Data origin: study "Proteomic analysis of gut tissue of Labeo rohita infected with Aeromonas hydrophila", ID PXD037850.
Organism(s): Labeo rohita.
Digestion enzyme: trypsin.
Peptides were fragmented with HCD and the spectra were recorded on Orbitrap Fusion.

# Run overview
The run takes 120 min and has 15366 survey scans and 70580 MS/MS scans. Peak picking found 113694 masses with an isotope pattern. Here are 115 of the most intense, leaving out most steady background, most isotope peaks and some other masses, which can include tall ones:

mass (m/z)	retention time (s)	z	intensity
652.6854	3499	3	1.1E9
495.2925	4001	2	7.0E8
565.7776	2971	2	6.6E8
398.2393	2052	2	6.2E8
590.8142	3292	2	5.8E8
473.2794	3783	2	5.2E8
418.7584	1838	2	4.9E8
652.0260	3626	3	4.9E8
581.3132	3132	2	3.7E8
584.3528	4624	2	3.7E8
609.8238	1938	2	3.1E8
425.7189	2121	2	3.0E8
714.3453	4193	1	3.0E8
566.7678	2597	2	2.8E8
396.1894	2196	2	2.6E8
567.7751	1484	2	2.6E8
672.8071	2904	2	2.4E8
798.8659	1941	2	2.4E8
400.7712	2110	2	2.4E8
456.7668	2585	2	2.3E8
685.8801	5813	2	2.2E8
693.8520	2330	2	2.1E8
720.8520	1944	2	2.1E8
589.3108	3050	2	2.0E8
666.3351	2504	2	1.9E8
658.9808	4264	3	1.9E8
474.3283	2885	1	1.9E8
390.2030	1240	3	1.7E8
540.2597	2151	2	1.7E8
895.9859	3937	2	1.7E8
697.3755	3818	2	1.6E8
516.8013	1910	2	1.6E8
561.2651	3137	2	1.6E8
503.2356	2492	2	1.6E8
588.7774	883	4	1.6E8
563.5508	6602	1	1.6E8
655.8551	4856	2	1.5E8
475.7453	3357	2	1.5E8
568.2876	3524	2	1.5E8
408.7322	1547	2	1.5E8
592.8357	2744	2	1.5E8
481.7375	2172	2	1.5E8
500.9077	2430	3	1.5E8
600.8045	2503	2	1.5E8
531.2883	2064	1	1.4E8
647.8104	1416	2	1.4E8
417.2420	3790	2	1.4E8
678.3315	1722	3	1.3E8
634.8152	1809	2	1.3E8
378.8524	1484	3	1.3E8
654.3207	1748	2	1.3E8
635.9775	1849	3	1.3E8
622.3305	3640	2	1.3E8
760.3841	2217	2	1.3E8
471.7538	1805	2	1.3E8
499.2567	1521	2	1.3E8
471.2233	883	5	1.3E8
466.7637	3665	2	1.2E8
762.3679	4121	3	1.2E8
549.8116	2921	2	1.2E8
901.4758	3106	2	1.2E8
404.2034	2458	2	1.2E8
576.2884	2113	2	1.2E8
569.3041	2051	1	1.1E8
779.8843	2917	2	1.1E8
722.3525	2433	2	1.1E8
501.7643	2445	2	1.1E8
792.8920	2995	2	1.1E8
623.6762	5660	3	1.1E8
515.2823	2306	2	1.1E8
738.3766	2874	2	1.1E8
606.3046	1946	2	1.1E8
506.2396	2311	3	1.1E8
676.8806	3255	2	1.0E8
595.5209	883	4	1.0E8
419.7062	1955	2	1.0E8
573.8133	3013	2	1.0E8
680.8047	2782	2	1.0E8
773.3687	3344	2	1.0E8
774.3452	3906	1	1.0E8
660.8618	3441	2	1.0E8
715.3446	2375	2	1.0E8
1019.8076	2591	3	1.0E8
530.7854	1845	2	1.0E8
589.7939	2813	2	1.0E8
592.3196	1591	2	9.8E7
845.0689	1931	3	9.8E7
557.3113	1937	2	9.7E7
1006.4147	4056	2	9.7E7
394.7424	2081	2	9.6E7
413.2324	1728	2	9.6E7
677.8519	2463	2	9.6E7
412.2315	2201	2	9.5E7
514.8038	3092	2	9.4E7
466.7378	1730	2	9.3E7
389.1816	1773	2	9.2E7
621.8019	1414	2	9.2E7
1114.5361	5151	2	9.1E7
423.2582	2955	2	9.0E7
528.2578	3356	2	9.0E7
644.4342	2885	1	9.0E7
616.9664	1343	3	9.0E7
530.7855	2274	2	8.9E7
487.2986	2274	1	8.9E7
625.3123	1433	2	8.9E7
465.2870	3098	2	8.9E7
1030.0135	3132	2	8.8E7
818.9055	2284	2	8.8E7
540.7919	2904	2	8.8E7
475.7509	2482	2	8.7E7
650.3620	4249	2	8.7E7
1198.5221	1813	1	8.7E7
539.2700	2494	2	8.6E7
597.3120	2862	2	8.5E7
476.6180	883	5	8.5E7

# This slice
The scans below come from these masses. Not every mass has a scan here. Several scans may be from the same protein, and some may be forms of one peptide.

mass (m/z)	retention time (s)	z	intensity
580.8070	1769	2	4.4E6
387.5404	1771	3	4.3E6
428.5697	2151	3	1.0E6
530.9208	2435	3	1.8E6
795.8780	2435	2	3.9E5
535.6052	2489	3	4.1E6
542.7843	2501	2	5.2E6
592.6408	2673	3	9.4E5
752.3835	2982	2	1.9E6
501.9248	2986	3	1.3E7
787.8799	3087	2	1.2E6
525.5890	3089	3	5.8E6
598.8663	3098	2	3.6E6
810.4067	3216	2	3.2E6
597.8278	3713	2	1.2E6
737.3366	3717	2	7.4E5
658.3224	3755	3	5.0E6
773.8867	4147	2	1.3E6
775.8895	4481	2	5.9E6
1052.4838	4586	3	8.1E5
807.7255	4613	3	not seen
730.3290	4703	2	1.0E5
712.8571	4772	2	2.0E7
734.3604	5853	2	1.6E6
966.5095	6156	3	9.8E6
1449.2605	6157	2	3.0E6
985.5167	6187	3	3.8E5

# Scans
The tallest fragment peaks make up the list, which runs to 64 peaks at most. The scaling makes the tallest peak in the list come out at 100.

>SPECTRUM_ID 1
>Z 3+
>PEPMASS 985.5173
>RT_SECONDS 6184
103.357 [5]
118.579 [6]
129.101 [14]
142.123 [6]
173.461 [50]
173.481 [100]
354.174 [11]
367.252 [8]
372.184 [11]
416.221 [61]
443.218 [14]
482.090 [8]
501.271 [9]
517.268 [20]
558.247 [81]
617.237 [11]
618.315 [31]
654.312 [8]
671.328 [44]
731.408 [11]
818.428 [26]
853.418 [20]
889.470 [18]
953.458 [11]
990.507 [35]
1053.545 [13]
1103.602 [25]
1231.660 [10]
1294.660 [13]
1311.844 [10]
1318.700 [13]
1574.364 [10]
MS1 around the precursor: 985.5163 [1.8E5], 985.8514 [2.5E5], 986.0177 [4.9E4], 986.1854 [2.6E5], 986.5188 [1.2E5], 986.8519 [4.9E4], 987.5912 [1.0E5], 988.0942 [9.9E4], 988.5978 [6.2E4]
Candidates, best first: {"(cam)-VGSAADIPLDIGELDLSQLTASLTTPSGR": "75%"}
Source protein: Filamin-A-like isoform X2 (ROHU_022969, A0A498MUQ8), if the peptide is right
Peak identities: 129.101 -> a1, 354.174 -> b4-H2O, 372.184 -> b4, 416.221 -> y4, 443.218 -> b5, 517.268 -> y5, 558.247 -> b6, 618.315 -> y6, 671.328 -> b7, 731.408 -> y7, 818.428 -> y8, 889.470 -> y9, 990.507 -> y10, 1103.602 -> y11, 1231.660 -> y12, 1318.700 -> y13

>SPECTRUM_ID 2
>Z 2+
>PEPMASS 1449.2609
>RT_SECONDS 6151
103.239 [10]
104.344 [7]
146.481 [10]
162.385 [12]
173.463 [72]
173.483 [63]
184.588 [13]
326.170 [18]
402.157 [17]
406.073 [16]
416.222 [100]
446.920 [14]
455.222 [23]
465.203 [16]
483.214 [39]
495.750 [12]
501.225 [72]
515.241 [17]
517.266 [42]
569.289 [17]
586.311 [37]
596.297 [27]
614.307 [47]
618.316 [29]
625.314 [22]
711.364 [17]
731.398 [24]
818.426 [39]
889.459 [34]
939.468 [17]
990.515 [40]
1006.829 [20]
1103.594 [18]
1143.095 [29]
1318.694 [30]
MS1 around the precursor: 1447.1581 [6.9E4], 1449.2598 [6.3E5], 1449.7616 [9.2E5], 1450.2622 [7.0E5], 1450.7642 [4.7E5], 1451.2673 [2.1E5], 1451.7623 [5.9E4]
Candidates, best first: {"VGSAADIPLDIGELDLSQLTASLTTPSGR": "90%"}
Source protein: Filamin-A-like isoform X2 (ROHU_022969, A0A498MUQ8)
Peak identities: 326.170 -> internal DIP, 416.222 -> y4, 483.214 -> b6-H2O, 501.225 -> b6, 517.266 -> y5, 586.311 -> a7, 596.297 -> b7-H2O, 614.307 -> b7, 618.316 -> y6, 625.314 -> internal PLDIGE, 711.364 -> b8, 731.398 -> y7, 818.426 -> y8, 889.459 -> y9, 939.468 -> b10, 990.515 -> y10, 1103.594 -> y11, 1318.694 -> y13

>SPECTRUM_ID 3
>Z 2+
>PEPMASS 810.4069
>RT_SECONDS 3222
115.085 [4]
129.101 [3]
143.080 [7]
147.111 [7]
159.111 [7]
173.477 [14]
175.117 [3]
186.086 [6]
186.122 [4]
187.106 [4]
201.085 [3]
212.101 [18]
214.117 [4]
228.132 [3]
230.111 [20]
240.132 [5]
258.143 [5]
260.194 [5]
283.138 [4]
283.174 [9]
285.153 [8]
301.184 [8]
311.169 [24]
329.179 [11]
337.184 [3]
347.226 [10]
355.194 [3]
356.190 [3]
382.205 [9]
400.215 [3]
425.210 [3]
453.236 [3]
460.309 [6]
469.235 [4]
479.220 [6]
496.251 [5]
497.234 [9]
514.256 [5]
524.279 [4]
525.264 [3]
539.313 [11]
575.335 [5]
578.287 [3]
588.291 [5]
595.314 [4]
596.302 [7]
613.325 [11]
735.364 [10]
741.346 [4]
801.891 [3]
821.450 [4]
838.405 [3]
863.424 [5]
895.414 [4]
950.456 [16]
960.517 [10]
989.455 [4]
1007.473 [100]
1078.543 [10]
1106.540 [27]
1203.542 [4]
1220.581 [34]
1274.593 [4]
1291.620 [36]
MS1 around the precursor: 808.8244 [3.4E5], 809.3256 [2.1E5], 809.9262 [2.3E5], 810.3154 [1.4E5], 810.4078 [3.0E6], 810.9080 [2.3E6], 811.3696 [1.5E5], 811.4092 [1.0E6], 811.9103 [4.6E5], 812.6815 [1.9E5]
Candidates, best first: {"AASVANVGSQC(cam)DLSLK": "99%"}
Source protein: Filamin-A-like isoform X2 (ROHU_022969, A0A498MUQ8)
Peak identities: 115.085 -> a2, 129.101 -> y1-H2O, 143.080 -> b2, 147.111 -> y1, 159.111 -> internal SV-CO, 186.086 -> internal AN, 186.122 -> internal NV-CO, 187.106 -> internal SV, 212.101 -> b3-H2O, 214.117 -> internal NV, 230.111 -> b3, 240.132 -> internal ASV-H2O, 258.143 -> internal ASV, 260.194 -> y2, 285.153 -> internal VAN, 301.184 -> a4, 311.169 -> b4-H2O, 329.179 -> b4, 347.226 -> y3, 382.205 -> b5-H2O, 400.215 -> b5, 460.309 -> y4, 496.251 -> b6-H2O, 497.234 -> b6-NH3, 514.256 -> b6, 575.335 -> y5, 595.314 -> b7-H2O, 596.302 -> b7-NH3, 613.325 -> b7, 735.364 -> y6, 801.891 -> p-NH3++, 863.424 -> y7, 950.456 -> y8, 989.455 -> y9-H2O, 1007.473 -> y9, 1106.540 -> y10, 1220.581 -> y11, 1274.593 -> y12-NH3, 1291.620 -> y12

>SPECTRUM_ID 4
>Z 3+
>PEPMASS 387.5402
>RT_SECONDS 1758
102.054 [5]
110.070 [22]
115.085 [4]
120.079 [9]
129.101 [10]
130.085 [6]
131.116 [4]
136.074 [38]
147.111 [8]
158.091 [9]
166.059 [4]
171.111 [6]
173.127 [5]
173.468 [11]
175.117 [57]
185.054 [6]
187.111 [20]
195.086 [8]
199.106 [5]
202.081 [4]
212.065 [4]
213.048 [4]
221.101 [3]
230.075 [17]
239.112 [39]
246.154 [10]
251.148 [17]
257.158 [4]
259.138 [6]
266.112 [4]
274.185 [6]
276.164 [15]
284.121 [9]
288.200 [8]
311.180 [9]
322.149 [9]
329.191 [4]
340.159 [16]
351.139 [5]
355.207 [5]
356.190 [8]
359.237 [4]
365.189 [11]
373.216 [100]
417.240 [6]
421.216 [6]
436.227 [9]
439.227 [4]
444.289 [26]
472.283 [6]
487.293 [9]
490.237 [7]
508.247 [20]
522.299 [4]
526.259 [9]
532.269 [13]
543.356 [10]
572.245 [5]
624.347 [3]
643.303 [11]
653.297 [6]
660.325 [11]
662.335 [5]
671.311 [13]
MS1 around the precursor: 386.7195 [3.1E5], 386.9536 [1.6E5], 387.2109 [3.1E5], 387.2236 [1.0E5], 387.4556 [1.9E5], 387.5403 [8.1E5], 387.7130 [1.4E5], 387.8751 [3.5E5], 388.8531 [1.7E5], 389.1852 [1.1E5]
Candidates, best first: {"THTVSYVPTR": "99%"}
Source protein: Filamin-A-like isoform X2 (ROHU_022969, A0A498MUQ8)
Peak identities: 110.070 -> imm H, 136.074 -> imm Y, 158.091 -> y1-NH3, 171.111 -> internal PT-CO, 175.117 -> y1, 187.111 -> y3++, 199.106 -> internal PT, 221.101 -> b2-H2O, 239.112 -> b2, 259.138 -> y2-NH3, 276.164 -> y2, 322.149 -> b3-H2O, 340.159 -> b3, 355.207 -> y3-H2O, 356.190 -> y3-NH3, 373.216 -> y3, 421.216 -> b4-H2O, 439.227 -> b4, 472.283 -> y4, 508.247 -> b5-H2O, 526.259 -> b5, 671.311 -> b6-H2O

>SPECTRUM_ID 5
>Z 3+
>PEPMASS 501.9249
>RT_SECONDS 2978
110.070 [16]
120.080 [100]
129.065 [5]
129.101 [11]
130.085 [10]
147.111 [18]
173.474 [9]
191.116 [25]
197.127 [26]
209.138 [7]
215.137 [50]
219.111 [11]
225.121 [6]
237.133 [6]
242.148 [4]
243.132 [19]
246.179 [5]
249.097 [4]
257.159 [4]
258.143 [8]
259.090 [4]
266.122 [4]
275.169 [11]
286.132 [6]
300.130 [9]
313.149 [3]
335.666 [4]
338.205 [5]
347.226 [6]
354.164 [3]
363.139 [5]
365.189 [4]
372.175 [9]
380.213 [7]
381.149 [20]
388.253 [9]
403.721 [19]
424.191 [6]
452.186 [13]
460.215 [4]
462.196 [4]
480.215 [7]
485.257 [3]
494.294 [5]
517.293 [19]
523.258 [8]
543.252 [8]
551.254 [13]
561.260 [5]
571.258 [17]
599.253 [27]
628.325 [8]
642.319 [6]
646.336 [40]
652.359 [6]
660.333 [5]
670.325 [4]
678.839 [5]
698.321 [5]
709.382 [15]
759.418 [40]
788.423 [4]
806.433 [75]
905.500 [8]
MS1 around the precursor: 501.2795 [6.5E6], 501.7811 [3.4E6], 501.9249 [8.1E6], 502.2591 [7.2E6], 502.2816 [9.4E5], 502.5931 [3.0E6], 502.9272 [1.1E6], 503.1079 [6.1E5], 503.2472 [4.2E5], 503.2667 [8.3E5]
Candidates, best first: {"FADQHVPGSAFTVK": "99%"}
Source protein: Filamin-A-like isoform X2 (ROHU_022969, A0A498MUQ8)
Peak identities: 110.070 -> imm H, 120.080 -> imm F, 129.101 -> y1-H2O, 130.085 -> y1-NH3, 147.111 -> y1, 191.116 -> a2, 197.127 -> internal VP, 209.138 -> internal HV-CO, 219.111 -> b2, 237.133 -> internal HV, 246.179 -> y2, 266.122 -> internal QH, 300.130 -> b5++, 313.149 -> internal PGSA, 347.226 -> y3, 365.189 -> internal QHV, 381.149 -> internal DQH, 403.721 -> y8++, 452.186 -> internal ADQH, 460.215 -> internal PGSAF, 462.196 -> b4, 480.215 -> internal DQHV, 494.294 -> y4, 561.260 -> internal PGSAFT, 571.258 -> a5, 599.253 -> b5, 652.359 -> y6, 670.325 -> b13-H2O++, 678.839 -> y13++, 698.321 -> b6, 709.382 -> y7, 788.423 -> y8-H2O, 806.433 -> y8, 905.500 -> y9
Probably mixed in: EIIEELQK/2 at m/z 501.28, with 243.132 -> b2, 275.169 -> y2, 388.253 -> y3, 485.257 -> b4, 517.293 -> y4, 646.336 -> y5, 759.418 -> y6

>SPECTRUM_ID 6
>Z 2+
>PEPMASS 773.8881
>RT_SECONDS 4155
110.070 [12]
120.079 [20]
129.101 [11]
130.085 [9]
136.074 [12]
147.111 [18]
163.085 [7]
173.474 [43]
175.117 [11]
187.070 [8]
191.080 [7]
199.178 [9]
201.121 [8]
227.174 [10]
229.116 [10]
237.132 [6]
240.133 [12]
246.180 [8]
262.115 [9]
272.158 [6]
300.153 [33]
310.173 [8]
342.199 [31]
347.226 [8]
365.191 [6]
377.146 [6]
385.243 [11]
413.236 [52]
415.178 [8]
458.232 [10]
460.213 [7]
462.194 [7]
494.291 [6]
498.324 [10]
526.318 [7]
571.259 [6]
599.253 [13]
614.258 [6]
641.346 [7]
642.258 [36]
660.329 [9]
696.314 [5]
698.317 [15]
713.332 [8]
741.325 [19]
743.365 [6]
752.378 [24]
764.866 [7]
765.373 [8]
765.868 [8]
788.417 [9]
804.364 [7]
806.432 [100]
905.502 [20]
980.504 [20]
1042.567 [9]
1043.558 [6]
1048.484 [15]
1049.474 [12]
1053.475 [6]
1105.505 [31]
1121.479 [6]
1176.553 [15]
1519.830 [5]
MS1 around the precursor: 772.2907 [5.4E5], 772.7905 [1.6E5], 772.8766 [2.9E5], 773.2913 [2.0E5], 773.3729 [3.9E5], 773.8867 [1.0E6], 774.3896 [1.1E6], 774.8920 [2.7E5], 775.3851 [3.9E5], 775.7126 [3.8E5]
Against scan 5, this peptide measures about 43.01 Da heavier. Shared peaks include scan 5's y1, y2, y3, y4, y8 and y9. Moved by the same mass: scan 5's b2 to 262.115, b5 to 642.258, b6 to 741.325.
Candidates, best first: {"(carb)-FADQHVPGSAFTVK": "90%"}
Source protein: Filamin-A-like isoform X2 (ROHU_022969, A0A498MUQ8)
Peak identities: 110.070 -> imm H, 120.079 -> imm F, 129.101 -> y1-H2O, 130.085 -> y1-NH3, 147.111 -> y1, 163.085 -> a1, 191.080 -> b1, 246.180 -> y2, 262.115 -> b2, 347.226 -> y3, 365.191 -> internal QHV, 377.146 -> b3, 460.213 -> internal PGSAF, 494.291 -> y4, 642.258 -> b5, 713.332 -> a6, 741.325 -> b6, 764.866 -> p-H2O++, 765.373 -> p-NH3++, 765.868 -> p-NH3++ iso1, 788.417 -> y8-H2O, 806.432 -> y8, 905.502 -> y9, 1042.567 -> y10, 1053.475 -> b10

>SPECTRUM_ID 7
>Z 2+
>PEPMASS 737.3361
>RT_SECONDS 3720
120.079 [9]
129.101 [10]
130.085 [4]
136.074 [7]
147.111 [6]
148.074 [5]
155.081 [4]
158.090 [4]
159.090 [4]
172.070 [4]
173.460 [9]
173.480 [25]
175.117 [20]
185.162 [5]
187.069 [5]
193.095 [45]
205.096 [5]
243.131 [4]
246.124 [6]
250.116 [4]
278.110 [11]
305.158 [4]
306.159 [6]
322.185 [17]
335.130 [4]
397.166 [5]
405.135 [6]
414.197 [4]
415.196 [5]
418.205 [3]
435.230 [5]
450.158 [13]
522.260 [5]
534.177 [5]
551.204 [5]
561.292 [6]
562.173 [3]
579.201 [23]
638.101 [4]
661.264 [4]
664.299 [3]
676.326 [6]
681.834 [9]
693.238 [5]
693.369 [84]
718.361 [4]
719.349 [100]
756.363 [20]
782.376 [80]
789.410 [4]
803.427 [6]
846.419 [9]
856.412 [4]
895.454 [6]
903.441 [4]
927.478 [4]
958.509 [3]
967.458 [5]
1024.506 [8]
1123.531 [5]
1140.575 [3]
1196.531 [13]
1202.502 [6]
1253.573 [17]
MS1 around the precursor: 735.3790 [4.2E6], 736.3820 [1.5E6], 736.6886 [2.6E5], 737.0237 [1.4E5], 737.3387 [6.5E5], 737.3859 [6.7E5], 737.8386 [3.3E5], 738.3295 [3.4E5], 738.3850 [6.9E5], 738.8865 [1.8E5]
Candidates, best first: {"(cam)-YGGDEIPYSPYR": "85%"}
Source protein: Filamin-A-like isoform X2 (ROHU_022969, A0A498MUQ8)
Peak identities: 136.074 -> imm Y, 158.090 -> y1-NH3, 175.117 -> y1, 193.095 -> a1, 250.116 -> a2, 278.110 -> b2, 335.130 -> b3, 418.205 -> y3-NH3, 435.230 -> y3, 450.158 -> b4, 522.260 -> y4, 551.204 -> a5, 579.201 -> b5, 782.376 -> y6, 895.454 -> y7, 1024.506 -> y8, 1196.531 -> y10, 1253.573 -> y11

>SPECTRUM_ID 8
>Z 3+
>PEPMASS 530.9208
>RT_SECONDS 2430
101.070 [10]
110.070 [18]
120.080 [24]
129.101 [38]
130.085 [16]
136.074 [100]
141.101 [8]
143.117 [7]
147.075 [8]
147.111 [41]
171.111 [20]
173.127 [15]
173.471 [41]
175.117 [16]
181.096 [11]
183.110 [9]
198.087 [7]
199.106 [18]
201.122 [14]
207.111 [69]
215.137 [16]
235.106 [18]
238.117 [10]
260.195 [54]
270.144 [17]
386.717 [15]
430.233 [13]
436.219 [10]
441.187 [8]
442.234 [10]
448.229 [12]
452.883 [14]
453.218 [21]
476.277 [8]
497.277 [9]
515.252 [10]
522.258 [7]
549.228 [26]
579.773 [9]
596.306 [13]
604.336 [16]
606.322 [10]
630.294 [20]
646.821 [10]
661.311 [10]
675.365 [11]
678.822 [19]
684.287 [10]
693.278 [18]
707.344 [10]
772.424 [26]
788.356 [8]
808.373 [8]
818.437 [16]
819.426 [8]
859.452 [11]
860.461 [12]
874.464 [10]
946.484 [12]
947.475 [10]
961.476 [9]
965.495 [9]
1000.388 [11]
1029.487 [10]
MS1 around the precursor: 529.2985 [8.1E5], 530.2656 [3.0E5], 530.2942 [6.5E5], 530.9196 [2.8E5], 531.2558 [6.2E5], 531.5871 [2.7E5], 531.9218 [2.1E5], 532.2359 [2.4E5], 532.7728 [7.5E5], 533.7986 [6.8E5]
Candidates, best first: {"YAPTEAGLHEM(ox)DIK": "99%"}
Source protein: Filamin-A-like isoform X2 (ROHU_022969, A0A498MUQ8)
Peak identities: 110.070 -> imm H, 129.101 -> y1-H2O, 130.085 -> y1-NH3, 136.074 -> imm Y, 147.111 -> y1, 207.111 -> a2, 235.106 -> b2, 260.195 -> y2, 270.144 -> internal APT, 452.883 -> y12+++, 453.218 -> y12+++ iso1, 515.252 -> y9++, 522.258 -> y4, 579.773 -> y10++, 630.294 -> y11++, 646.821 -> y12-CH4SO++, 678.822 -> y12++, 788.356 -> y6, 965.495 -> y9-CH4SO, 1029.487 -> y9

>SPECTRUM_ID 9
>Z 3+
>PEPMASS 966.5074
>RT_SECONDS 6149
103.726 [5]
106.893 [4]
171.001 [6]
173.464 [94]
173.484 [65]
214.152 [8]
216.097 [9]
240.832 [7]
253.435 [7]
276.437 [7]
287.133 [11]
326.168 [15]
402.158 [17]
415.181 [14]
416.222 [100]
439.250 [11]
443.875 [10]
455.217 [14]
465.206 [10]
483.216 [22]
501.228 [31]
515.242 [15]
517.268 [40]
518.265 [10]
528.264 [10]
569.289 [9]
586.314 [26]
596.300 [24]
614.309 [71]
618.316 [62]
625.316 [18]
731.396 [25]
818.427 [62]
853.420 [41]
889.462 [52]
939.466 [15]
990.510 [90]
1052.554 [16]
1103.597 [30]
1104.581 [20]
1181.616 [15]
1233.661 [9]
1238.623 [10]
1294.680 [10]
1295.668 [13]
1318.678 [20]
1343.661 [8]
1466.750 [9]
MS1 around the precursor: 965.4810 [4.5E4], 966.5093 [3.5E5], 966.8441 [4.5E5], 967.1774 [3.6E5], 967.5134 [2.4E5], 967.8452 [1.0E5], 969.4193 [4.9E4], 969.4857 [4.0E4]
Same neutral mass as scan 2, at another charge and at about the same time. Shared peaks include scan 2's y5, y6, y7, y8, y9, y10, y11 and y13.
Candidates, best first: {"VGSAADIPLDIGELDLSQLTASLTTPSGR": "99%"}
Source protein: Filamin-A-like isoform X2 (ROHU_022969, A0A498MUQ8)
Peak identities: 216.097 -> internal SQ, 287.133 -> internal GSAA, 326.168 -> internal DIP, 415.181 -> internal DIGE, 416.222 -> y4, 439.250 -> internal DIPL, 483.216 -> b6-H2O, 501.228 -> b6, 517.268 -> y5, 586.314 -> a7, 596.300 -> b7-H2O, 614.309 -> b7, 618.316 -> y6, 625.316 -> internal PLDIGE, 731.396 -> y7, 818.427 -> y8, 889.462 -> y9, 939.466 -> b10, 990.510 -> y10, 1052.554 -> b11, 1103.597 -> y11, 1238.623 -> b13, 1318.678 -> y13, 1466.750 -> b15

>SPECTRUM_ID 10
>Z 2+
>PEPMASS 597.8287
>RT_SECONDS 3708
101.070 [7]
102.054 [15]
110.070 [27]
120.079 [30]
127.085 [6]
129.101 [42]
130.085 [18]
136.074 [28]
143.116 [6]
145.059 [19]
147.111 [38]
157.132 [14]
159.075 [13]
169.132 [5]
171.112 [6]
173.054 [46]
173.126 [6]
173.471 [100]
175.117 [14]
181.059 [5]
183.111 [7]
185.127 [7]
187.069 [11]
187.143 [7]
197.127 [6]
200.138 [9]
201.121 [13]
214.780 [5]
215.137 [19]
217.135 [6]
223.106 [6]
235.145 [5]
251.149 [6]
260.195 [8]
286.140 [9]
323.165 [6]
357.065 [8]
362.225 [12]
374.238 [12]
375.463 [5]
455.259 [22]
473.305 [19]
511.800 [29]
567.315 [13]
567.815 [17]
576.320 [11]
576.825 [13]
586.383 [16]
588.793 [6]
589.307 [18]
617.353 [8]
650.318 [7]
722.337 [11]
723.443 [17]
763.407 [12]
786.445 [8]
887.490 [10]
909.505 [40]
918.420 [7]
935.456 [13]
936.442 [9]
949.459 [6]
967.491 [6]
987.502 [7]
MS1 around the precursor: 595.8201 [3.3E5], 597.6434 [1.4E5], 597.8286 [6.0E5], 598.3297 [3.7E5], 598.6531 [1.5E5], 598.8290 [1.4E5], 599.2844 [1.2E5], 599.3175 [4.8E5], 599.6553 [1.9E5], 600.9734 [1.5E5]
Candidates, best first: {"(carb)-EIGEHLVNIK": "90%"}
Source protein: Filamin-A-like isoform X2 (ROHU_022969, A0A498MUQ8)
Peak identities: 102.054 -> imm E, 110.070 -> imm H, 129.101 -> y1-H2O, 130.085 -> y1-NH3, 143.116 -> internal IG-CO, 145.059 -> a1, 147.111 -> y1, 159.075 -> internal GE-CO, 171.112 -> internal IG, 173.054 -> b1, 187.069 -> internal GE, 251.149 -> internal HL, 260.195 -> y2, 286.140 -> b2, 362.225 -> y6++, 374.238 -> y3, 455.259 -> y8++, 473.305 -> y4, 511.800 -> y9++, 586.383 -> y5, 589.307 -> p-NH3++, 722.337 -> b6, 723.443 -> y6, 909.505 -> y8, 918.420 -> b8-NH3, 935.456 -> b8

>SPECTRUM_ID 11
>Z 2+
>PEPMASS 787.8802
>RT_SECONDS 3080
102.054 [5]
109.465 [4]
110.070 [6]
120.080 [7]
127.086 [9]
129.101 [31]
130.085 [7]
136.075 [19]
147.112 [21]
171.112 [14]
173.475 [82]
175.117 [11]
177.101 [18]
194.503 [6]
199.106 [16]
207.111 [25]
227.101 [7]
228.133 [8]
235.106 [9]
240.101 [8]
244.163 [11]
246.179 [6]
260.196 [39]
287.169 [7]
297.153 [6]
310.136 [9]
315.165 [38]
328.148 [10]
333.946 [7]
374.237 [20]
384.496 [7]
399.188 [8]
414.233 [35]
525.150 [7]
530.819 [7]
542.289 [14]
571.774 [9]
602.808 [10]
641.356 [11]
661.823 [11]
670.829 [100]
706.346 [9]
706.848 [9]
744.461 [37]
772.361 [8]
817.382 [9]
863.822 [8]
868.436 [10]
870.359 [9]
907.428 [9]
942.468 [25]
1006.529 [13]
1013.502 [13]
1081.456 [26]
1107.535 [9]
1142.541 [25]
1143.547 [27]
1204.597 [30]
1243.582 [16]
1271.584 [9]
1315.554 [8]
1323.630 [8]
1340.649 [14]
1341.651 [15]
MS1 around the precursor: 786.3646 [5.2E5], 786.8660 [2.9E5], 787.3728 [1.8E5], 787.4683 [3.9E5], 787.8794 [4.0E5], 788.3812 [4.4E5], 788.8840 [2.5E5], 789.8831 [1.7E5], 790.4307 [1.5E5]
Compared with scan 8, this peptide measures about 15.99 Da lighter. Recurring here: scan 8's b2, y1 and y2. Shifted by that mass, divided by the ion's charge: that scan's y6 to 772.361, y9 to 1013.502, y10++ to 571.774, y12++ to 670.829.
Candidates, best first: {"YAPTEAGLHEMDIK": "99%"}
Source protein: Filamin-A-like isoform X2 (ROHU_022969, A0A498MUQ8)
Peak identities: 102.054 -> imm E, 110.070 -> imm H, 129.101 -> y1-H2O, 130.085 -> y1-NH3, 136.075 -> imm Y, 147.112 -> y1, 207.111 -> a2, 235.106 -> b2, 260.196 -> y2, 310.136 -> internal PTE-H2O, 328.148 -> internal PTE, 399.188 -> internal APTE, 571.774 -> y10++, 661.823 -> y12-H2O++, 670.829 -> y12++, 706.346 -> y13++, 706.848 -> y13++ iso1, 772.361 -> y6, 942.468 -> y8, 1013.502 -> y9, 1142.541 -> y10, 1143.547 -> y10 iso1, 1243.582 -> y11, 1315.554 -> b12, 1323.630 -> y12-NH3, 1340.649 -> y12, 1341.651 -> y12 iso1

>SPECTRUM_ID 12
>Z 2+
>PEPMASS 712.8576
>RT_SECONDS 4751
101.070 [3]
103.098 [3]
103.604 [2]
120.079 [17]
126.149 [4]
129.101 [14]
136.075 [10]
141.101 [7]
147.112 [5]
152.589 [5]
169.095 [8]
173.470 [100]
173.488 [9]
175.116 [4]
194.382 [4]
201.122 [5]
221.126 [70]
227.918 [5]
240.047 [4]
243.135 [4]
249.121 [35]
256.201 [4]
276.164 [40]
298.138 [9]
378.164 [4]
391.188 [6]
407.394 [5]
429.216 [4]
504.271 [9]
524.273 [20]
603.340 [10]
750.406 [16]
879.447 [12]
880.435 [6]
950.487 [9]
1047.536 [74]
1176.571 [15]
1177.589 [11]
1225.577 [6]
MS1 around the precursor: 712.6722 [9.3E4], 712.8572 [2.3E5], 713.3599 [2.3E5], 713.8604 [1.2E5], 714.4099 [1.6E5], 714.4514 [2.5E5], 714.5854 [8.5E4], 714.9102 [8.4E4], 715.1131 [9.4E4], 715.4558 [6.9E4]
Candidates, best first: {"TFEPAEFVIDTR": "99%"}
Source protein: Filamin-A-like isoform X2 (ROHU_022969, A0A498MUQ8)
Peak identities: 120.079 -> imm F, 141.101 -> internal PA-CO, 169.095 -> internal PA, 175.116 -> y1, 221.126 -> a2, 249.121 -> b2, 276.164 -> y2, 298.138 -> internal EPA, 378.164 -> b3, 391.188 -> y3, 504.271 -> y4, 524.273 -> y9++, 603.340 -> y5, 750.406 -> y6, 879.447 -> y7, 950.487 -> y8, 1047.536 -> y9, 1176.571 -> y10

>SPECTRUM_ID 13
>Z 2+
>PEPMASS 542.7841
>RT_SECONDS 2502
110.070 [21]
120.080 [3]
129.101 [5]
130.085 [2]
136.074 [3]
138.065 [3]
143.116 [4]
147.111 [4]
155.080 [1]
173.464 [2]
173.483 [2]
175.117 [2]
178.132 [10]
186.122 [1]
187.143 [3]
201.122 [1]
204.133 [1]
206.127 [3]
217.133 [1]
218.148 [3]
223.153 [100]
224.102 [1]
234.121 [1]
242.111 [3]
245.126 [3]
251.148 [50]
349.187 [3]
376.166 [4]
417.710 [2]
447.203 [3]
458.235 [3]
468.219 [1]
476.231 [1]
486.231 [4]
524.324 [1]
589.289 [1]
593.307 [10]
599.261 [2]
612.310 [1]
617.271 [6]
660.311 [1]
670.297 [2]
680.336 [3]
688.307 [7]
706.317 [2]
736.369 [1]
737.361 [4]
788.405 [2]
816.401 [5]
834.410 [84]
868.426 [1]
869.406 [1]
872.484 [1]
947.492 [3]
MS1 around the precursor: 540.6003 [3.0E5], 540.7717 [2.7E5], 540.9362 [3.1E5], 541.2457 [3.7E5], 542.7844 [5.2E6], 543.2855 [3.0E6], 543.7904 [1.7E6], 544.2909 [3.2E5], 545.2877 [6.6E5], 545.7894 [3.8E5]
Candidates, best first: {"HIPGSPFMAK": "99%"}
Source protein: Filamin-A-like isoform X2 (ROHU_022969, A0A498MUQ8)
Peak identities: 110.070 -> imm H, 120.080 -> imm F, 129.101 -> y1-H2O, 130.085 -> y1-NH3, 147.111 -> y1, 155.080 -> internal PG, 201.122 -> y2-NH3, 217.133 -> internal PF-CO, 218.148 -> y2, 223.153 -> a2, 224.102 -> internal PGS-H2O, 242.111 -> internal PGS, 245.126 -> internal PF, 251.148 -> b2, 349.187 -> y3, 376.166 -> internal PFM, 417.710 -> y8++, 447.203 -> internal PFMA, 486.231 -> internal PGSPF, 593.307 -> y5, 617.271 -> internal PGSPFM, 680.336 -> y6, 736.369 -> b7, 737.361 -> y7, 816.401 -> y8-H2O, 834.410 -> y8, 947.492 -> y9

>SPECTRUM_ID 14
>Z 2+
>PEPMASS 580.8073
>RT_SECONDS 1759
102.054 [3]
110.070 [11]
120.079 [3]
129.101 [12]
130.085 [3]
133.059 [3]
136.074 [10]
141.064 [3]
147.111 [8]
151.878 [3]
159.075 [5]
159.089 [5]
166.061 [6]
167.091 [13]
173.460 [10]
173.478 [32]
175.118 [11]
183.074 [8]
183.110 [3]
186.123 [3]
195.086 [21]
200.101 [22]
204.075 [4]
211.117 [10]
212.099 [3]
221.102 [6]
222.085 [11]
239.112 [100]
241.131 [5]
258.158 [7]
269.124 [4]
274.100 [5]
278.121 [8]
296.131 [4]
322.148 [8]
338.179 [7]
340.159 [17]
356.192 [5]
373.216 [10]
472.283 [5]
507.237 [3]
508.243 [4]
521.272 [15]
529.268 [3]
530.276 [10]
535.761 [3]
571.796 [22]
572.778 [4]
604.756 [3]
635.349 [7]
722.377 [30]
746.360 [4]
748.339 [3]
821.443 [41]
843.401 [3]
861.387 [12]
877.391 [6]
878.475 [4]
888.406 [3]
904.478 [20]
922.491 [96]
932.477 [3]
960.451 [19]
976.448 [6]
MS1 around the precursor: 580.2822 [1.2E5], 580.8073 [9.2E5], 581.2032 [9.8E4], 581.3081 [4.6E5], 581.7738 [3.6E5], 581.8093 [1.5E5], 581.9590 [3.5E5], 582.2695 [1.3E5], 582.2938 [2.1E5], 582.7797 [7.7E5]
The same neutral mass as scan 4, at another charge and at about the same time. Recurring here: that scan's b2, b3, y1, y3 and y4.
Candidates, best first: {"THTVSYVPTR": "99%"}
Source protein: Filamin-A-like isoform X2 (ROHU_022969, A0A498MUQ8)
Peak identities: 110.070 -> imm H, 136.074 -> imm Y, 175.118 -> y1, 211.117 -> a2, 221.102 -> b2-H2O, 239.112 -> b2, 322.148 -> b3-H2O, 338.179 -> internal HTV, 340.159 -> b3, 356.192 -> y3-NH3, 373.216 -> y3, 472.283 -> y4, 508.243 -> b5-H2O, 521.272 -> y9-H2O++, 530.276 -> y9++, 571.796 -> p-H2O++, 635.349 -> y5, 722.377 -> y6, 821.443 -> y7, 904.478 -> y8-H2O, 922.491 -> y8

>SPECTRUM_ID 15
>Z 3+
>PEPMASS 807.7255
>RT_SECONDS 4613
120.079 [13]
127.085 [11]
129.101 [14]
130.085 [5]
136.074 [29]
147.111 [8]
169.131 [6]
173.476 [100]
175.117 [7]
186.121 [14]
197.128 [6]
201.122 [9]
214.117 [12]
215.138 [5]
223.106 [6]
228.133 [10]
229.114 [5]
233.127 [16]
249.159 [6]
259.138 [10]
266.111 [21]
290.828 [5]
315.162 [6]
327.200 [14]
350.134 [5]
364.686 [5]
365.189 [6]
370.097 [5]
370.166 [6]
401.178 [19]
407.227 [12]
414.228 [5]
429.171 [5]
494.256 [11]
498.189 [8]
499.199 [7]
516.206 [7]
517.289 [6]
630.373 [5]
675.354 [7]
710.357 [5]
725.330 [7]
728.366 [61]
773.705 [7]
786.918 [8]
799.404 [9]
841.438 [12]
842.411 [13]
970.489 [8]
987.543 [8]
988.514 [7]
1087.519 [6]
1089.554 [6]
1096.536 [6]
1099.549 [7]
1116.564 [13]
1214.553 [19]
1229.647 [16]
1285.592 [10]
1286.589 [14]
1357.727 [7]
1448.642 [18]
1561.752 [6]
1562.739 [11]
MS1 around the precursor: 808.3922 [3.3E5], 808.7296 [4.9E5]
Candidates, best first: {"EGPYSINVLYADEEIPHSPYK": "99%"}
Source protein: Filamin-A-like isoform X2 (ROHU_022969, A0A498MUQ8)
Peak identities: 129.101 -> y1-H2O, 130.085 -> y1-NH3, 136.074 -> imm Y, 147.111 -> y1, 266.111 -> b3-H2O, 315.162 -> internal SIN, 327.200 -> internal INV, 364.686 -> y6++, 407.227 -> y3, 414.228 -> internal SINV, 429.171 -> b4-H2O, 494.256 -> y4, 516.206 -> b5-H2O, 710.357 -> y6-H2O, 728.366 -> y6, 970.489 -> y8, 1214.553 -> y10, 1285.592 -> y11, 1286.589 -> y11 iso1, 1448.642 -> y12

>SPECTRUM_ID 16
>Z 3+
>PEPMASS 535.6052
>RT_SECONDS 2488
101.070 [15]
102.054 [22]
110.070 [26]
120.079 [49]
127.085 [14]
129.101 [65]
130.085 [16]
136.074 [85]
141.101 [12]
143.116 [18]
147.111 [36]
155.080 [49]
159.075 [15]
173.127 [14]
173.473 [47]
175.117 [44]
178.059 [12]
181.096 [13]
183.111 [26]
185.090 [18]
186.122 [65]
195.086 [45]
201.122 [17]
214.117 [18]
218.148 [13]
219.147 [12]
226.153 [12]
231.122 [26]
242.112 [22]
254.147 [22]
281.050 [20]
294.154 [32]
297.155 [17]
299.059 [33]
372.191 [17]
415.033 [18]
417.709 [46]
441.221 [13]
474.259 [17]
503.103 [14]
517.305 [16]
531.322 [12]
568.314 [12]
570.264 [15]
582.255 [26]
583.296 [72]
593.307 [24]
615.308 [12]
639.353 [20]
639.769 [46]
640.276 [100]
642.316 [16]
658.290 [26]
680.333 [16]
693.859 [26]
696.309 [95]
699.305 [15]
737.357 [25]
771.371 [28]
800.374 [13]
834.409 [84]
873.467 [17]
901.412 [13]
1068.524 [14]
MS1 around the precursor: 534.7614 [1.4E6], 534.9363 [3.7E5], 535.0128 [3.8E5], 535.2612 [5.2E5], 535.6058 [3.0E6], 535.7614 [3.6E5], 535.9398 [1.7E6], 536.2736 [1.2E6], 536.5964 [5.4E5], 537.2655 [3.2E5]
Compared with scan 13, this peptide measures about 520.24 Da heavier. Shared peaks include that scan's y1, y2, y5, y6, y7, y8 and y8++. Shifted by that mass: that scan's b2 to 771.371 (b6 here).
Candidates, best first: {"YNDKHIPGSPFMAK": "90%"}
Source protein: Filamin-A-like isoform X2 (ROHU_022969, A0A498MUQ8)
Peak identities: 110.070 -> imm H, 120.079 -> imm F, 129.101 -> y1-H2O, 130.085 -> y1-NH3, 136.074 -> imm Y, 147.111 -> y1, 201.122 -> y2-NH3, 218.148 -> y2, 242.112 -> internal PGS, 297.155 -> y5++, 417.709 -> y8++, 593.307 -> y5, 640.276 -> b5-H2O, 658.290 -> b5, 680.333 -> y6, 737.357 -> y7, 771.371 -> b6, 834.409 -> y8

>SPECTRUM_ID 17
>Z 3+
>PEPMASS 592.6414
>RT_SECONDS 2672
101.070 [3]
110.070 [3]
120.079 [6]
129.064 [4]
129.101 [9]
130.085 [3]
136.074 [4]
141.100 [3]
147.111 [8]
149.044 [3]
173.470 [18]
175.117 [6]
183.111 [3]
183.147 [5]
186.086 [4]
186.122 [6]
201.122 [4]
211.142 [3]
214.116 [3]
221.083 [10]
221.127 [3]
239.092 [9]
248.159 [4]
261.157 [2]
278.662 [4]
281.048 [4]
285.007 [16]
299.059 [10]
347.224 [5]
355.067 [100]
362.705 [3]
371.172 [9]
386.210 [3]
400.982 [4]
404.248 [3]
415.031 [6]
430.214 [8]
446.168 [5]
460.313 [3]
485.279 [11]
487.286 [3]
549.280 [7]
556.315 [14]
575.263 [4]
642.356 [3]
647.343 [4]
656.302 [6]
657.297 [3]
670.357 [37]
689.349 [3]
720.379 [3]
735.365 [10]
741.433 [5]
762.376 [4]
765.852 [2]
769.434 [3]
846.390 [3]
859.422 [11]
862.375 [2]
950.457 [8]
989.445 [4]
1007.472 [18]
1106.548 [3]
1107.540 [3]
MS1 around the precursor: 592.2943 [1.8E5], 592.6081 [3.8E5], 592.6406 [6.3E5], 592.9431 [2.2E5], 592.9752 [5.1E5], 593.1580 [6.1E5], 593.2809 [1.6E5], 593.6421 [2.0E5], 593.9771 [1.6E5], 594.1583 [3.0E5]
Against scan 3, this peptide measures about 156.10 Da heavier. Recurring here: scan 3's y1, y3, y4, y6, y8, y9 and y10. Shifted by that mass: that scan's b3 to 386.210 (b4 here), b4 to 485.279 (b5 here), b5 to 556.315 (b6 here), b6 to 670.357 (b7 here), b7 to 769.434 (b8 here).
Candidates, best first: {"RAASVANVGSQC(cam)DLSLK": "99%"}
Source protein: Filamin-A-like isoform X2 (ROHU_022969, A0A498MUQ8)
Peak identities: 101.070 -> imm Q, 129.101 -> y1-H2O, 130.085 -> y1-NH3, 147.111 -> y1, 278.662 -> b6++, 347.224 -> y3, 386.210 -> b4, 460.313 -> y4, 485.279 -> b5, 556.315 -> b6, 670.357 -> b7, 735.365 -> y6, 741.433 -> a8, 769.434 -> b8, 846.390 -> y7-NH3, 950.457 -> y8, 1007.472 -> y9, 1106.548 -> y10

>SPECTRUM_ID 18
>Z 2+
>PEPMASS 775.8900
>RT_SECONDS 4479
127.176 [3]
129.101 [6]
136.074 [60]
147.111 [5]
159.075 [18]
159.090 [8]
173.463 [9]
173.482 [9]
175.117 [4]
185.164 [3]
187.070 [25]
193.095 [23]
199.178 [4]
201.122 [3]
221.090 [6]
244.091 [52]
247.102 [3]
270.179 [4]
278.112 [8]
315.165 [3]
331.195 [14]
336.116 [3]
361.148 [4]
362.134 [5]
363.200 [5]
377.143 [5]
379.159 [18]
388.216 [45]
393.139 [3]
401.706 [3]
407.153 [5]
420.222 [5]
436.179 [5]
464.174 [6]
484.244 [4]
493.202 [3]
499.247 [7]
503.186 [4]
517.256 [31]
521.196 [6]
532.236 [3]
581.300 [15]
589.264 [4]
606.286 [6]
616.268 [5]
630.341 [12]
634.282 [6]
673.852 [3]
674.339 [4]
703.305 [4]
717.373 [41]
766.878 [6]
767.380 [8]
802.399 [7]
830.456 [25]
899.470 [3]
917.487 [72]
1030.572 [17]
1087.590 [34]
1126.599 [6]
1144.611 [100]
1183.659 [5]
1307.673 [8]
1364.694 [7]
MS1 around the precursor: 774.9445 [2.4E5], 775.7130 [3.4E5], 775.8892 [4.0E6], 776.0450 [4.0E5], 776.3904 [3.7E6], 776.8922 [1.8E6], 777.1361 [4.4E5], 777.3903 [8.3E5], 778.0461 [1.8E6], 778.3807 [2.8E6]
Candidates, best first: {"DAGYGGLSLSIEGPSK": "99%"}
Source protein: Filamin-A-like isoform X2 (ROHU_022969, A0A498MUQ8)
Peak identities: 129.101 -> y1-H2O, 136.074 -> imm Y, 147.111 -> y1, 159.075 -> a2, 187.070 -> b2, 193.095 -> internal GY-CO, 201.122 -> internal LS, 221.090 -> internal GY, 244.091 -> b3, 278.112 -> internal GYG, 315.165 -> internal GGLS, 331.195 -> y3, 379.159 -> a4, 388.216 -> y4, 407.153 -> b4, 436.179 -> a5, 464.174 -> b5, 493.202 -> a6, 499.247 -> y5-H2O, 503.186 -> b6-H2O, 517.256 -> y5, 521.196 -> b6, 606.286 -> a7, 616.268 -> b7-H2O, 630.341 -> y6, 634.282 -> b7, 673.852 -> y14-H2O++, 674.339 -> y14-NH3++, 703.305 -> b8-H2O, 717.373 -> y7, 766.878 -> p-H2O++, 767.380 -> p-H2O++ iso1, 830.456 -> y8, 899.470 -> y9-H2O, 917.487 -> y9, 1030.572 -> y10, 1087.590 -> y11, 1126.599 -> y12-H2O, 1144.611 -> y12, 1307.673 -> y13, 1364.694 -> y14

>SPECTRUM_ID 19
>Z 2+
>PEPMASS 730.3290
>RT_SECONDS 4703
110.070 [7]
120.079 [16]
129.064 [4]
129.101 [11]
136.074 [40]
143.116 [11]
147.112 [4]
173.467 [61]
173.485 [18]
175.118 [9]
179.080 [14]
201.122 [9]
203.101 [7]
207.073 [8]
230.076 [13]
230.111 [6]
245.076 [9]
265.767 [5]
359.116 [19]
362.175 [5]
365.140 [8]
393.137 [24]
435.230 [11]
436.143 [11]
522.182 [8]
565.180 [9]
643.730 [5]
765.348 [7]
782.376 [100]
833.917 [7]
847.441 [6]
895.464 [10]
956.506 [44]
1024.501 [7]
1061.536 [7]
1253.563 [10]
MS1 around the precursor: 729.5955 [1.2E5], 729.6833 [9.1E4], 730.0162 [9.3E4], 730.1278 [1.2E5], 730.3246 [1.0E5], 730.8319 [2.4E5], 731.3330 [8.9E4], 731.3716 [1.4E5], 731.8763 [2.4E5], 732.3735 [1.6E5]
Relative to scan 7, this peptide measures about 14.01 Da lighter. The peaks in common include scan 7's y1, y3, y6, y7, y8 and y11. Shifted by that mass: that scan's b4 to 436.143, b5 to 565.180.
Candidates, best first: {"(carb)-YGGDEIPYSPYR": "90%"}
Source protein: Filamin-A-like isoform X2 (ROHU_022969, A0A498MUQ8)
Peak identities: 136.074 -> imm Y, 175.118 -> y1, 179.080 -> a1, 207.073 -> b1, 230.076 -> internal GGD, 245.076 -> internal DE, 359.116 -> internal GGDE, 435.230 -> y3, 436.143 -> b4, 565.180 -> b5, 765.348 -> y6-NH3, 782.376 -> y6, 895.464 -> y7, 1024.501 -> y8, 1253.563 -> y11

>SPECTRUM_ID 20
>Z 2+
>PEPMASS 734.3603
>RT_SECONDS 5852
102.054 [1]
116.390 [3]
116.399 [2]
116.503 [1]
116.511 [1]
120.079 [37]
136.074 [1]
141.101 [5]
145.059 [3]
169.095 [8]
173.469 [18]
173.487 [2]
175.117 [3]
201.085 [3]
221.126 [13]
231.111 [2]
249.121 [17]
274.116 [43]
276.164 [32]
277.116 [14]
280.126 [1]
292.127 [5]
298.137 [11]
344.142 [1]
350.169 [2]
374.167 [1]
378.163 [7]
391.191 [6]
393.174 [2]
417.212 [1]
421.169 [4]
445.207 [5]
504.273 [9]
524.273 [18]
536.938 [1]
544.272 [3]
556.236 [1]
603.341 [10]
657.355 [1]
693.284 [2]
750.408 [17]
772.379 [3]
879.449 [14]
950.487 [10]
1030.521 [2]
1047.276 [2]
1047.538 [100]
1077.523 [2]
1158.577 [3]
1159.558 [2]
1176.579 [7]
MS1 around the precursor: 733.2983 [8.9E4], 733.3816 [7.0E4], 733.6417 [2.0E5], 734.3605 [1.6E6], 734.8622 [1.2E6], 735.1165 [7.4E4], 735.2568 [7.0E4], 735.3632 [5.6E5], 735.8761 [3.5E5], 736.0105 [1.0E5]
Relative to scan 12, this peptide measures about 43.01 Da heavier. Recurring here: scan 12's y4, y5, y6, y7, y8, y9, y9++ and y10. Shifted by that mass: scan 12's b2 to 292.127, b3 to 421.169.
Candidates, best first: {"(carb)-TFEPAEFVIDTR": "90%"}
Source protein: Filamin-A-like isoform X2 (ROHU_022969, A0A498MUQ8)
Peak identities: 102.054 -> imm E, 120.079 -> imm F, 141.101 -> internal PA-CO, 145.059 -> b1, 169.095 -> internal PA, 175.117 -> y1, 201.085 -> internal AE, 249.121 -> internal FE-CO, 274.116 -> b2-H2O, 276.164 -> y2, 277.116 -> internal FE, 280.126 -> internal EPA-H2O, 292.127 -> b2, 298.137 -> internal EPA, 374.167 -> y3-NH3, 391.191 -> y3, 393.174 -> a3, 421.169 -> b3, 445.207 -> internal FEPA, 504.273 -> y4, 524.273 -> y9++, 544.272 -> internal PAEFV, 603.341 -> y5, 657.355 -> internal PAEFVI, 750.408 -> y6, 879.449 -> y7, 950.487 -> y8, 1030.521 -> y9-NH3, 1047.538 -> y9, 1077.523 -> b9, 1158.577 -> y10-H2O, 1159.558 -> y10-NH3, 1176.579 -> y10

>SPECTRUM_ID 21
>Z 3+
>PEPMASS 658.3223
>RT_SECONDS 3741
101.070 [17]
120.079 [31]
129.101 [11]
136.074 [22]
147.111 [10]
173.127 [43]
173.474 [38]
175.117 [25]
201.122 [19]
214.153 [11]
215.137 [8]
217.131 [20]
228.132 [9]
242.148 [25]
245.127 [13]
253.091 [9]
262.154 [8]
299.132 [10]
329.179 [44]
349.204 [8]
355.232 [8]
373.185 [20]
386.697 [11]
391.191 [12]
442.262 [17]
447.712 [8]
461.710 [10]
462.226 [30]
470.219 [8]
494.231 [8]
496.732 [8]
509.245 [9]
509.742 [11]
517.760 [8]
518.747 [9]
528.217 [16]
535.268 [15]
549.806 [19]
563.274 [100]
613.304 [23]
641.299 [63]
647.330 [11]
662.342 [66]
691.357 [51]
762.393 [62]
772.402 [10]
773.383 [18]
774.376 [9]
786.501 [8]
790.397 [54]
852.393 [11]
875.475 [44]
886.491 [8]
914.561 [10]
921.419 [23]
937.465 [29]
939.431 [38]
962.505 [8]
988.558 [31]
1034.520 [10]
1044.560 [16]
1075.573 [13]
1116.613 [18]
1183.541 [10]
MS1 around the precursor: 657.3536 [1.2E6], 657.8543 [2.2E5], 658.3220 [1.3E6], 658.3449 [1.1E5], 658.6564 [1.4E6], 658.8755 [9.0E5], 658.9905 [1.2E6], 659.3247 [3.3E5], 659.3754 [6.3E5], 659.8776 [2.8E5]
Candidates, best first: {"FGGEHIPNSPFQVTATDR": "99%"}
Source protein: Filamin-A-like isoform X2 (ROHU_022969, A0A498MUQ8)
Peak identities: 101.070 -> imm Q, 120.079 -> imm F, 175.117 -> y1, 217.131 -> internal PF-CO, 228.132 -> internal QV, 245.127 -> internal PF, 299.132 -> internal PNS, 373.185 -> y3-H2O, 386.697 -> y7-H2O++, 391.191 -> y3, 461.710 -> b9-NH3++, 462.226 -> y4, 470.219 -> b9++, 509.245 -> y9-NH3++, 509.742 -> b10-H2O++, 517.760 -> y9++, 518.747 -> b10++, 528.217 -> b5, 563.274 -> y5, 613.304 -> a6, 641.299 -> b6, 662.342 -> y6, 773.383 -> y7-NH3, 790.397 -> y7, 852.393 -> b8, 921.419 -> b9-H2O, 937.465 -> y8, 939.431 -> b9, 1034.520 -> y9, 1183.541 -> b11
Probably mixed in: TVQLLAGVADTTK/2 at m/z 658.87, with 147.111 -> y1, 201.122 -> b2, 329.179 -> b3, 349.204 -> y3, 442.262 -> b4, 535.268 -> y5, 691.357 -> y7, 762.393 -> y8, 875.475 -> y9, 988.558 -> y10, 1116.613 -> y11

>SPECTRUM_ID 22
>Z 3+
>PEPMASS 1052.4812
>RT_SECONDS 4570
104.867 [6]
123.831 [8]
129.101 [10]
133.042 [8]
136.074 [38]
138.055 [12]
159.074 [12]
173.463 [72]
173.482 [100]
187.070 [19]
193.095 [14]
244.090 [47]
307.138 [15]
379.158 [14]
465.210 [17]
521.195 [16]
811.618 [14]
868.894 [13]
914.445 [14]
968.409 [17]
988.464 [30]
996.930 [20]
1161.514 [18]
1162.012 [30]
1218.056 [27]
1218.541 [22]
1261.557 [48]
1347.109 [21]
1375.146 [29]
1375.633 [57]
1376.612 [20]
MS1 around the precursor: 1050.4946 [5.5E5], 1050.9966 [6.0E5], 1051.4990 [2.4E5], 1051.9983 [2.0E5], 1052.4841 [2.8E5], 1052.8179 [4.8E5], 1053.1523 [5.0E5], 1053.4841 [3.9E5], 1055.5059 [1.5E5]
Relative to scan 18, this peptide measures about 1604.66 Da heavier. The peaks in common include that scan's b2, b3 and b6.
Candidates, best first: {"DAGYGGLSLSIEGPSKVDINTEDQEDGTC(cam)K": "90%"}
Source protein: Filamin-A-like isoform X2 (ROHU_022969, A0A498MUQ8)
Peak identities: 129.101 -> y1-H2O, 133.042 -> imm C(cam), 136.074 -> imm Y, 159.074 -> a2, 187.070 -> b2, 244.090 -> b3, 307.138 -> y2, 465.210 -> y4, 521.195 -> b6, 968.409 -> y17++, 996.930 -> y18++, 1161.514 -> y21++, 1162.012 -> y21++ iso1, 1218.056 -> y22++, 1261.557 -> y23++, 1375.146 -> y26++

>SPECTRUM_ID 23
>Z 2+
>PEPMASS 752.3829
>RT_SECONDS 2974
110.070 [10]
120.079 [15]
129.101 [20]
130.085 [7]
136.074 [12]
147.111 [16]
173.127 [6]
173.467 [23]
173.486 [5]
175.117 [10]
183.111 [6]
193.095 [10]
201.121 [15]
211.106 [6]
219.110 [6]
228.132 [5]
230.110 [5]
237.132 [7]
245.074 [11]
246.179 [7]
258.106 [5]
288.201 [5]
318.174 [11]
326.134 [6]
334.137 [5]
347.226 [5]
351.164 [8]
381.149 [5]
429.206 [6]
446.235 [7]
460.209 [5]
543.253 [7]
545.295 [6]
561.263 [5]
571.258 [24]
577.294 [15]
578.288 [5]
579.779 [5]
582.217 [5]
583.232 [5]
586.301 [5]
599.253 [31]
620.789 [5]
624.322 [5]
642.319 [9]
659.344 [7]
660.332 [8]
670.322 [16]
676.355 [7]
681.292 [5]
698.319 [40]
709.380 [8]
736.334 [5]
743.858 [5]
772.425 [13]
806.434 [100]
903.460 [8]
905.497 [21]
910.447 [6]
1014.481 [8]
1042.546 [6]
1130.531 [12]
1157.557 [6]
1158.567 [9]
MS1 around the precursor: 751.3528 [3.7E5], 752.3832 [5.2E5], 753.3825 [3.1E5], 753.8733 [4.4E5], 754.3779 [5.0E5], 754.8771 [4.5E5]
The same neutral mass as scan 5, in a different charge state and at about the same time. Shared peaks include that scan's b5, b6, y1, y2, y3, y7, y8 and y9.
Candidates, best first: {"FADQHVPGSAFTVK": "99%"}
Source protein: Filamin-A-like isoform X2 (ROHU_022969, A0A498MUQ8)
Peak identities: 110.070 -> imm H, 120.079 -> imm F, 129.101 -> y1-H2O, 130.085 -> y1-NH3, 147.111 -> y1, 173.127 -> internal TV-CO, 183.111 -> internal TV-H2O, 201.121 -> internal TV, 219.110 -> b2, 237.132 -> internal HV, 246.179 -> y2, 334.137 -> b3, 347.226 -> y3, 381.149 -> internal DQH, 561.263 -> internal PGSAFT, 571.258 -> a5, 577.294 -> y11-NH3++, 599.253 -> b5, 620.789 -> b12-H2O++, 670.322 -> b13-H2O++, 681.292 -> b6-NH3, 698.319 -> b6, 709.380 -> y7, 743.858 -> p-NH3++, 806.434 -> y8, 905.497 -> y9, 1042.546 -> y10

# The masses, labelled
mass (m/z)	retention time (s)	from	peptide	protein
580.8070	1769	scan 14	THTVSYVPTR	Filamin-A-like isoform X2 (A0A498MUQ8)
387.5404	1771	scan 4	THTVSYVPTR	Filamin-A-like isoform X2 (A0A498MUQ8)
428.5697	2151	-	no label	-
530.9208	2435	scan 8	YAPTEAGLHEM(ox)DIK	Filamin-A-like isoform X2 (A0A498MUQ8)
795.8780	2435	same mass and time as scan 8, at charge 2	YAPTEAGLHEM(ox)DIK	Filamin-A-like isoform X2 (A0A498MUQ8)
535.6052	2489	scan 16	YNDKHIPGSPFMAK	Filamin-A-like isoform X2 (A0A498MUQ8)
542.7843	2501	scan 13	HIPGSPFMAK	Filamin-A-like isoform X2 (A0A498MUQ8)
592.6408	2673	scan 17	RAASVANVGSQC(cam)DLSLK	Filamin-A-like isoform X2 (A0A498MUQ8)
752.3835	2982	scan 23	FADQHVPGSAFTVK	Filamin-A-like isoform X2 (A0A498MUQ8)
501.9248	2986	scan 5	FADQHVPGSAFTVK	Filamin-A-like isoform X2 (A0A498MUQ8)
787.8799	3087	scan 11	YAPTEAGLHEMDIK	Filamin-A-like isoform X2 (A0A498MUQ8)
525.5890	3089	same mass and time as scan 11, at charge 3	YAPTEAGLHEMDIK	Filamin-A-like isoform X2 (A0A498MUQ8)
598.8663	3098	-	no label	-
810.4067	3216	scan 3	AASVANVGSQC(cam)DLSLK	Filamin-A-like isoform X2 (A0A498MUQ8)
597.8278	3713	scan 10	(carb)-EIGEHLVNIK	Filamin-A-like isoform X2 (A0A498MUQ8)
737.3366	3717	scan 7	(cam)-YGGDEIPYSPYR	Filamin-A-like isoform X2 (A0A498MUQ8)
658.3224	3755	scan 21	FGGEHIPNSPFQVTATDR	Filamin-A-like isoform X2 (A0A498MUQ8)
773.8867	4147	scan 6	(carb)-FADQHVPGSAFTVK	Filamin-A-like isoform X2 (A0A498MUQ8)
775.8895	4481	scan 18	DAGYGGLSLSIEGPSK	Filamin-A-like isoform X2 (A0A498MUQ8)
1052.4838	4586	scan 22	DAGYGGLSLSIEGPSKVDINTEDQEDGTC(cam)K	Filamin-A-like isoform X2 (A0A498MUQ8)
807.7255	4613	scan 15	EGPYSINVLYADEEIPHSPYK	Filamin-A-like isoform X2 (A0A498MUQ8)
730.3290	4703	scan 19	(carb)-YGGDEIPYSPYR	Filamin-A-like isoform X2 (A0A498MUQ8)
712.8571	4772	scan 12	TFEPAEFVIDTR	Filamin-A-like isoform X2 (A0A498MUQ8)
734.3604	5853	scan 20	(carb)-TFEPAEFVIDTR	Filamin-A-like isoform X2 (A0A498MUQ8)
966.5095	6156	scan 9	VGSAADIPLDIGELDLSQLTASLTTPSGR	Filamin-A-like isoform X2 (A0A498MUQ8)
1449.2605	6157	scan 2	VGSAADIPLDIGELDLSQLTASLTTPSGR	Filamin-A-like isoform X2 (A0A498MUQ8)
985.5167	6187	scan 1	(cam)-VGSAADIPLDIGELDLSQLTASLTTPSGR (uncertain)	Filamin-A-like isoform X2 (A0A498MUQ8), if the peptide is right

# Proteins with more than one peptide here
- Scans 2, 3, 4, 5, 6, 7, 8, 9, 10, 11, 12, 13, 14, 15, 16, 17, 18, 19, 20, 21, 22 and 23: 15 peptides of Filamin-A-like isoform X2 (ROHU_022969, A0A498MUQ8). These scans cover residues 1388-1418, 1504-1515, 1600-1617, 1673-1686, 1779-1792, 1806-1834, 1856-1865, 1903-1944, 1961-1974 and 1990-2006 of its 2487 residues. Scan 1 may belong here too.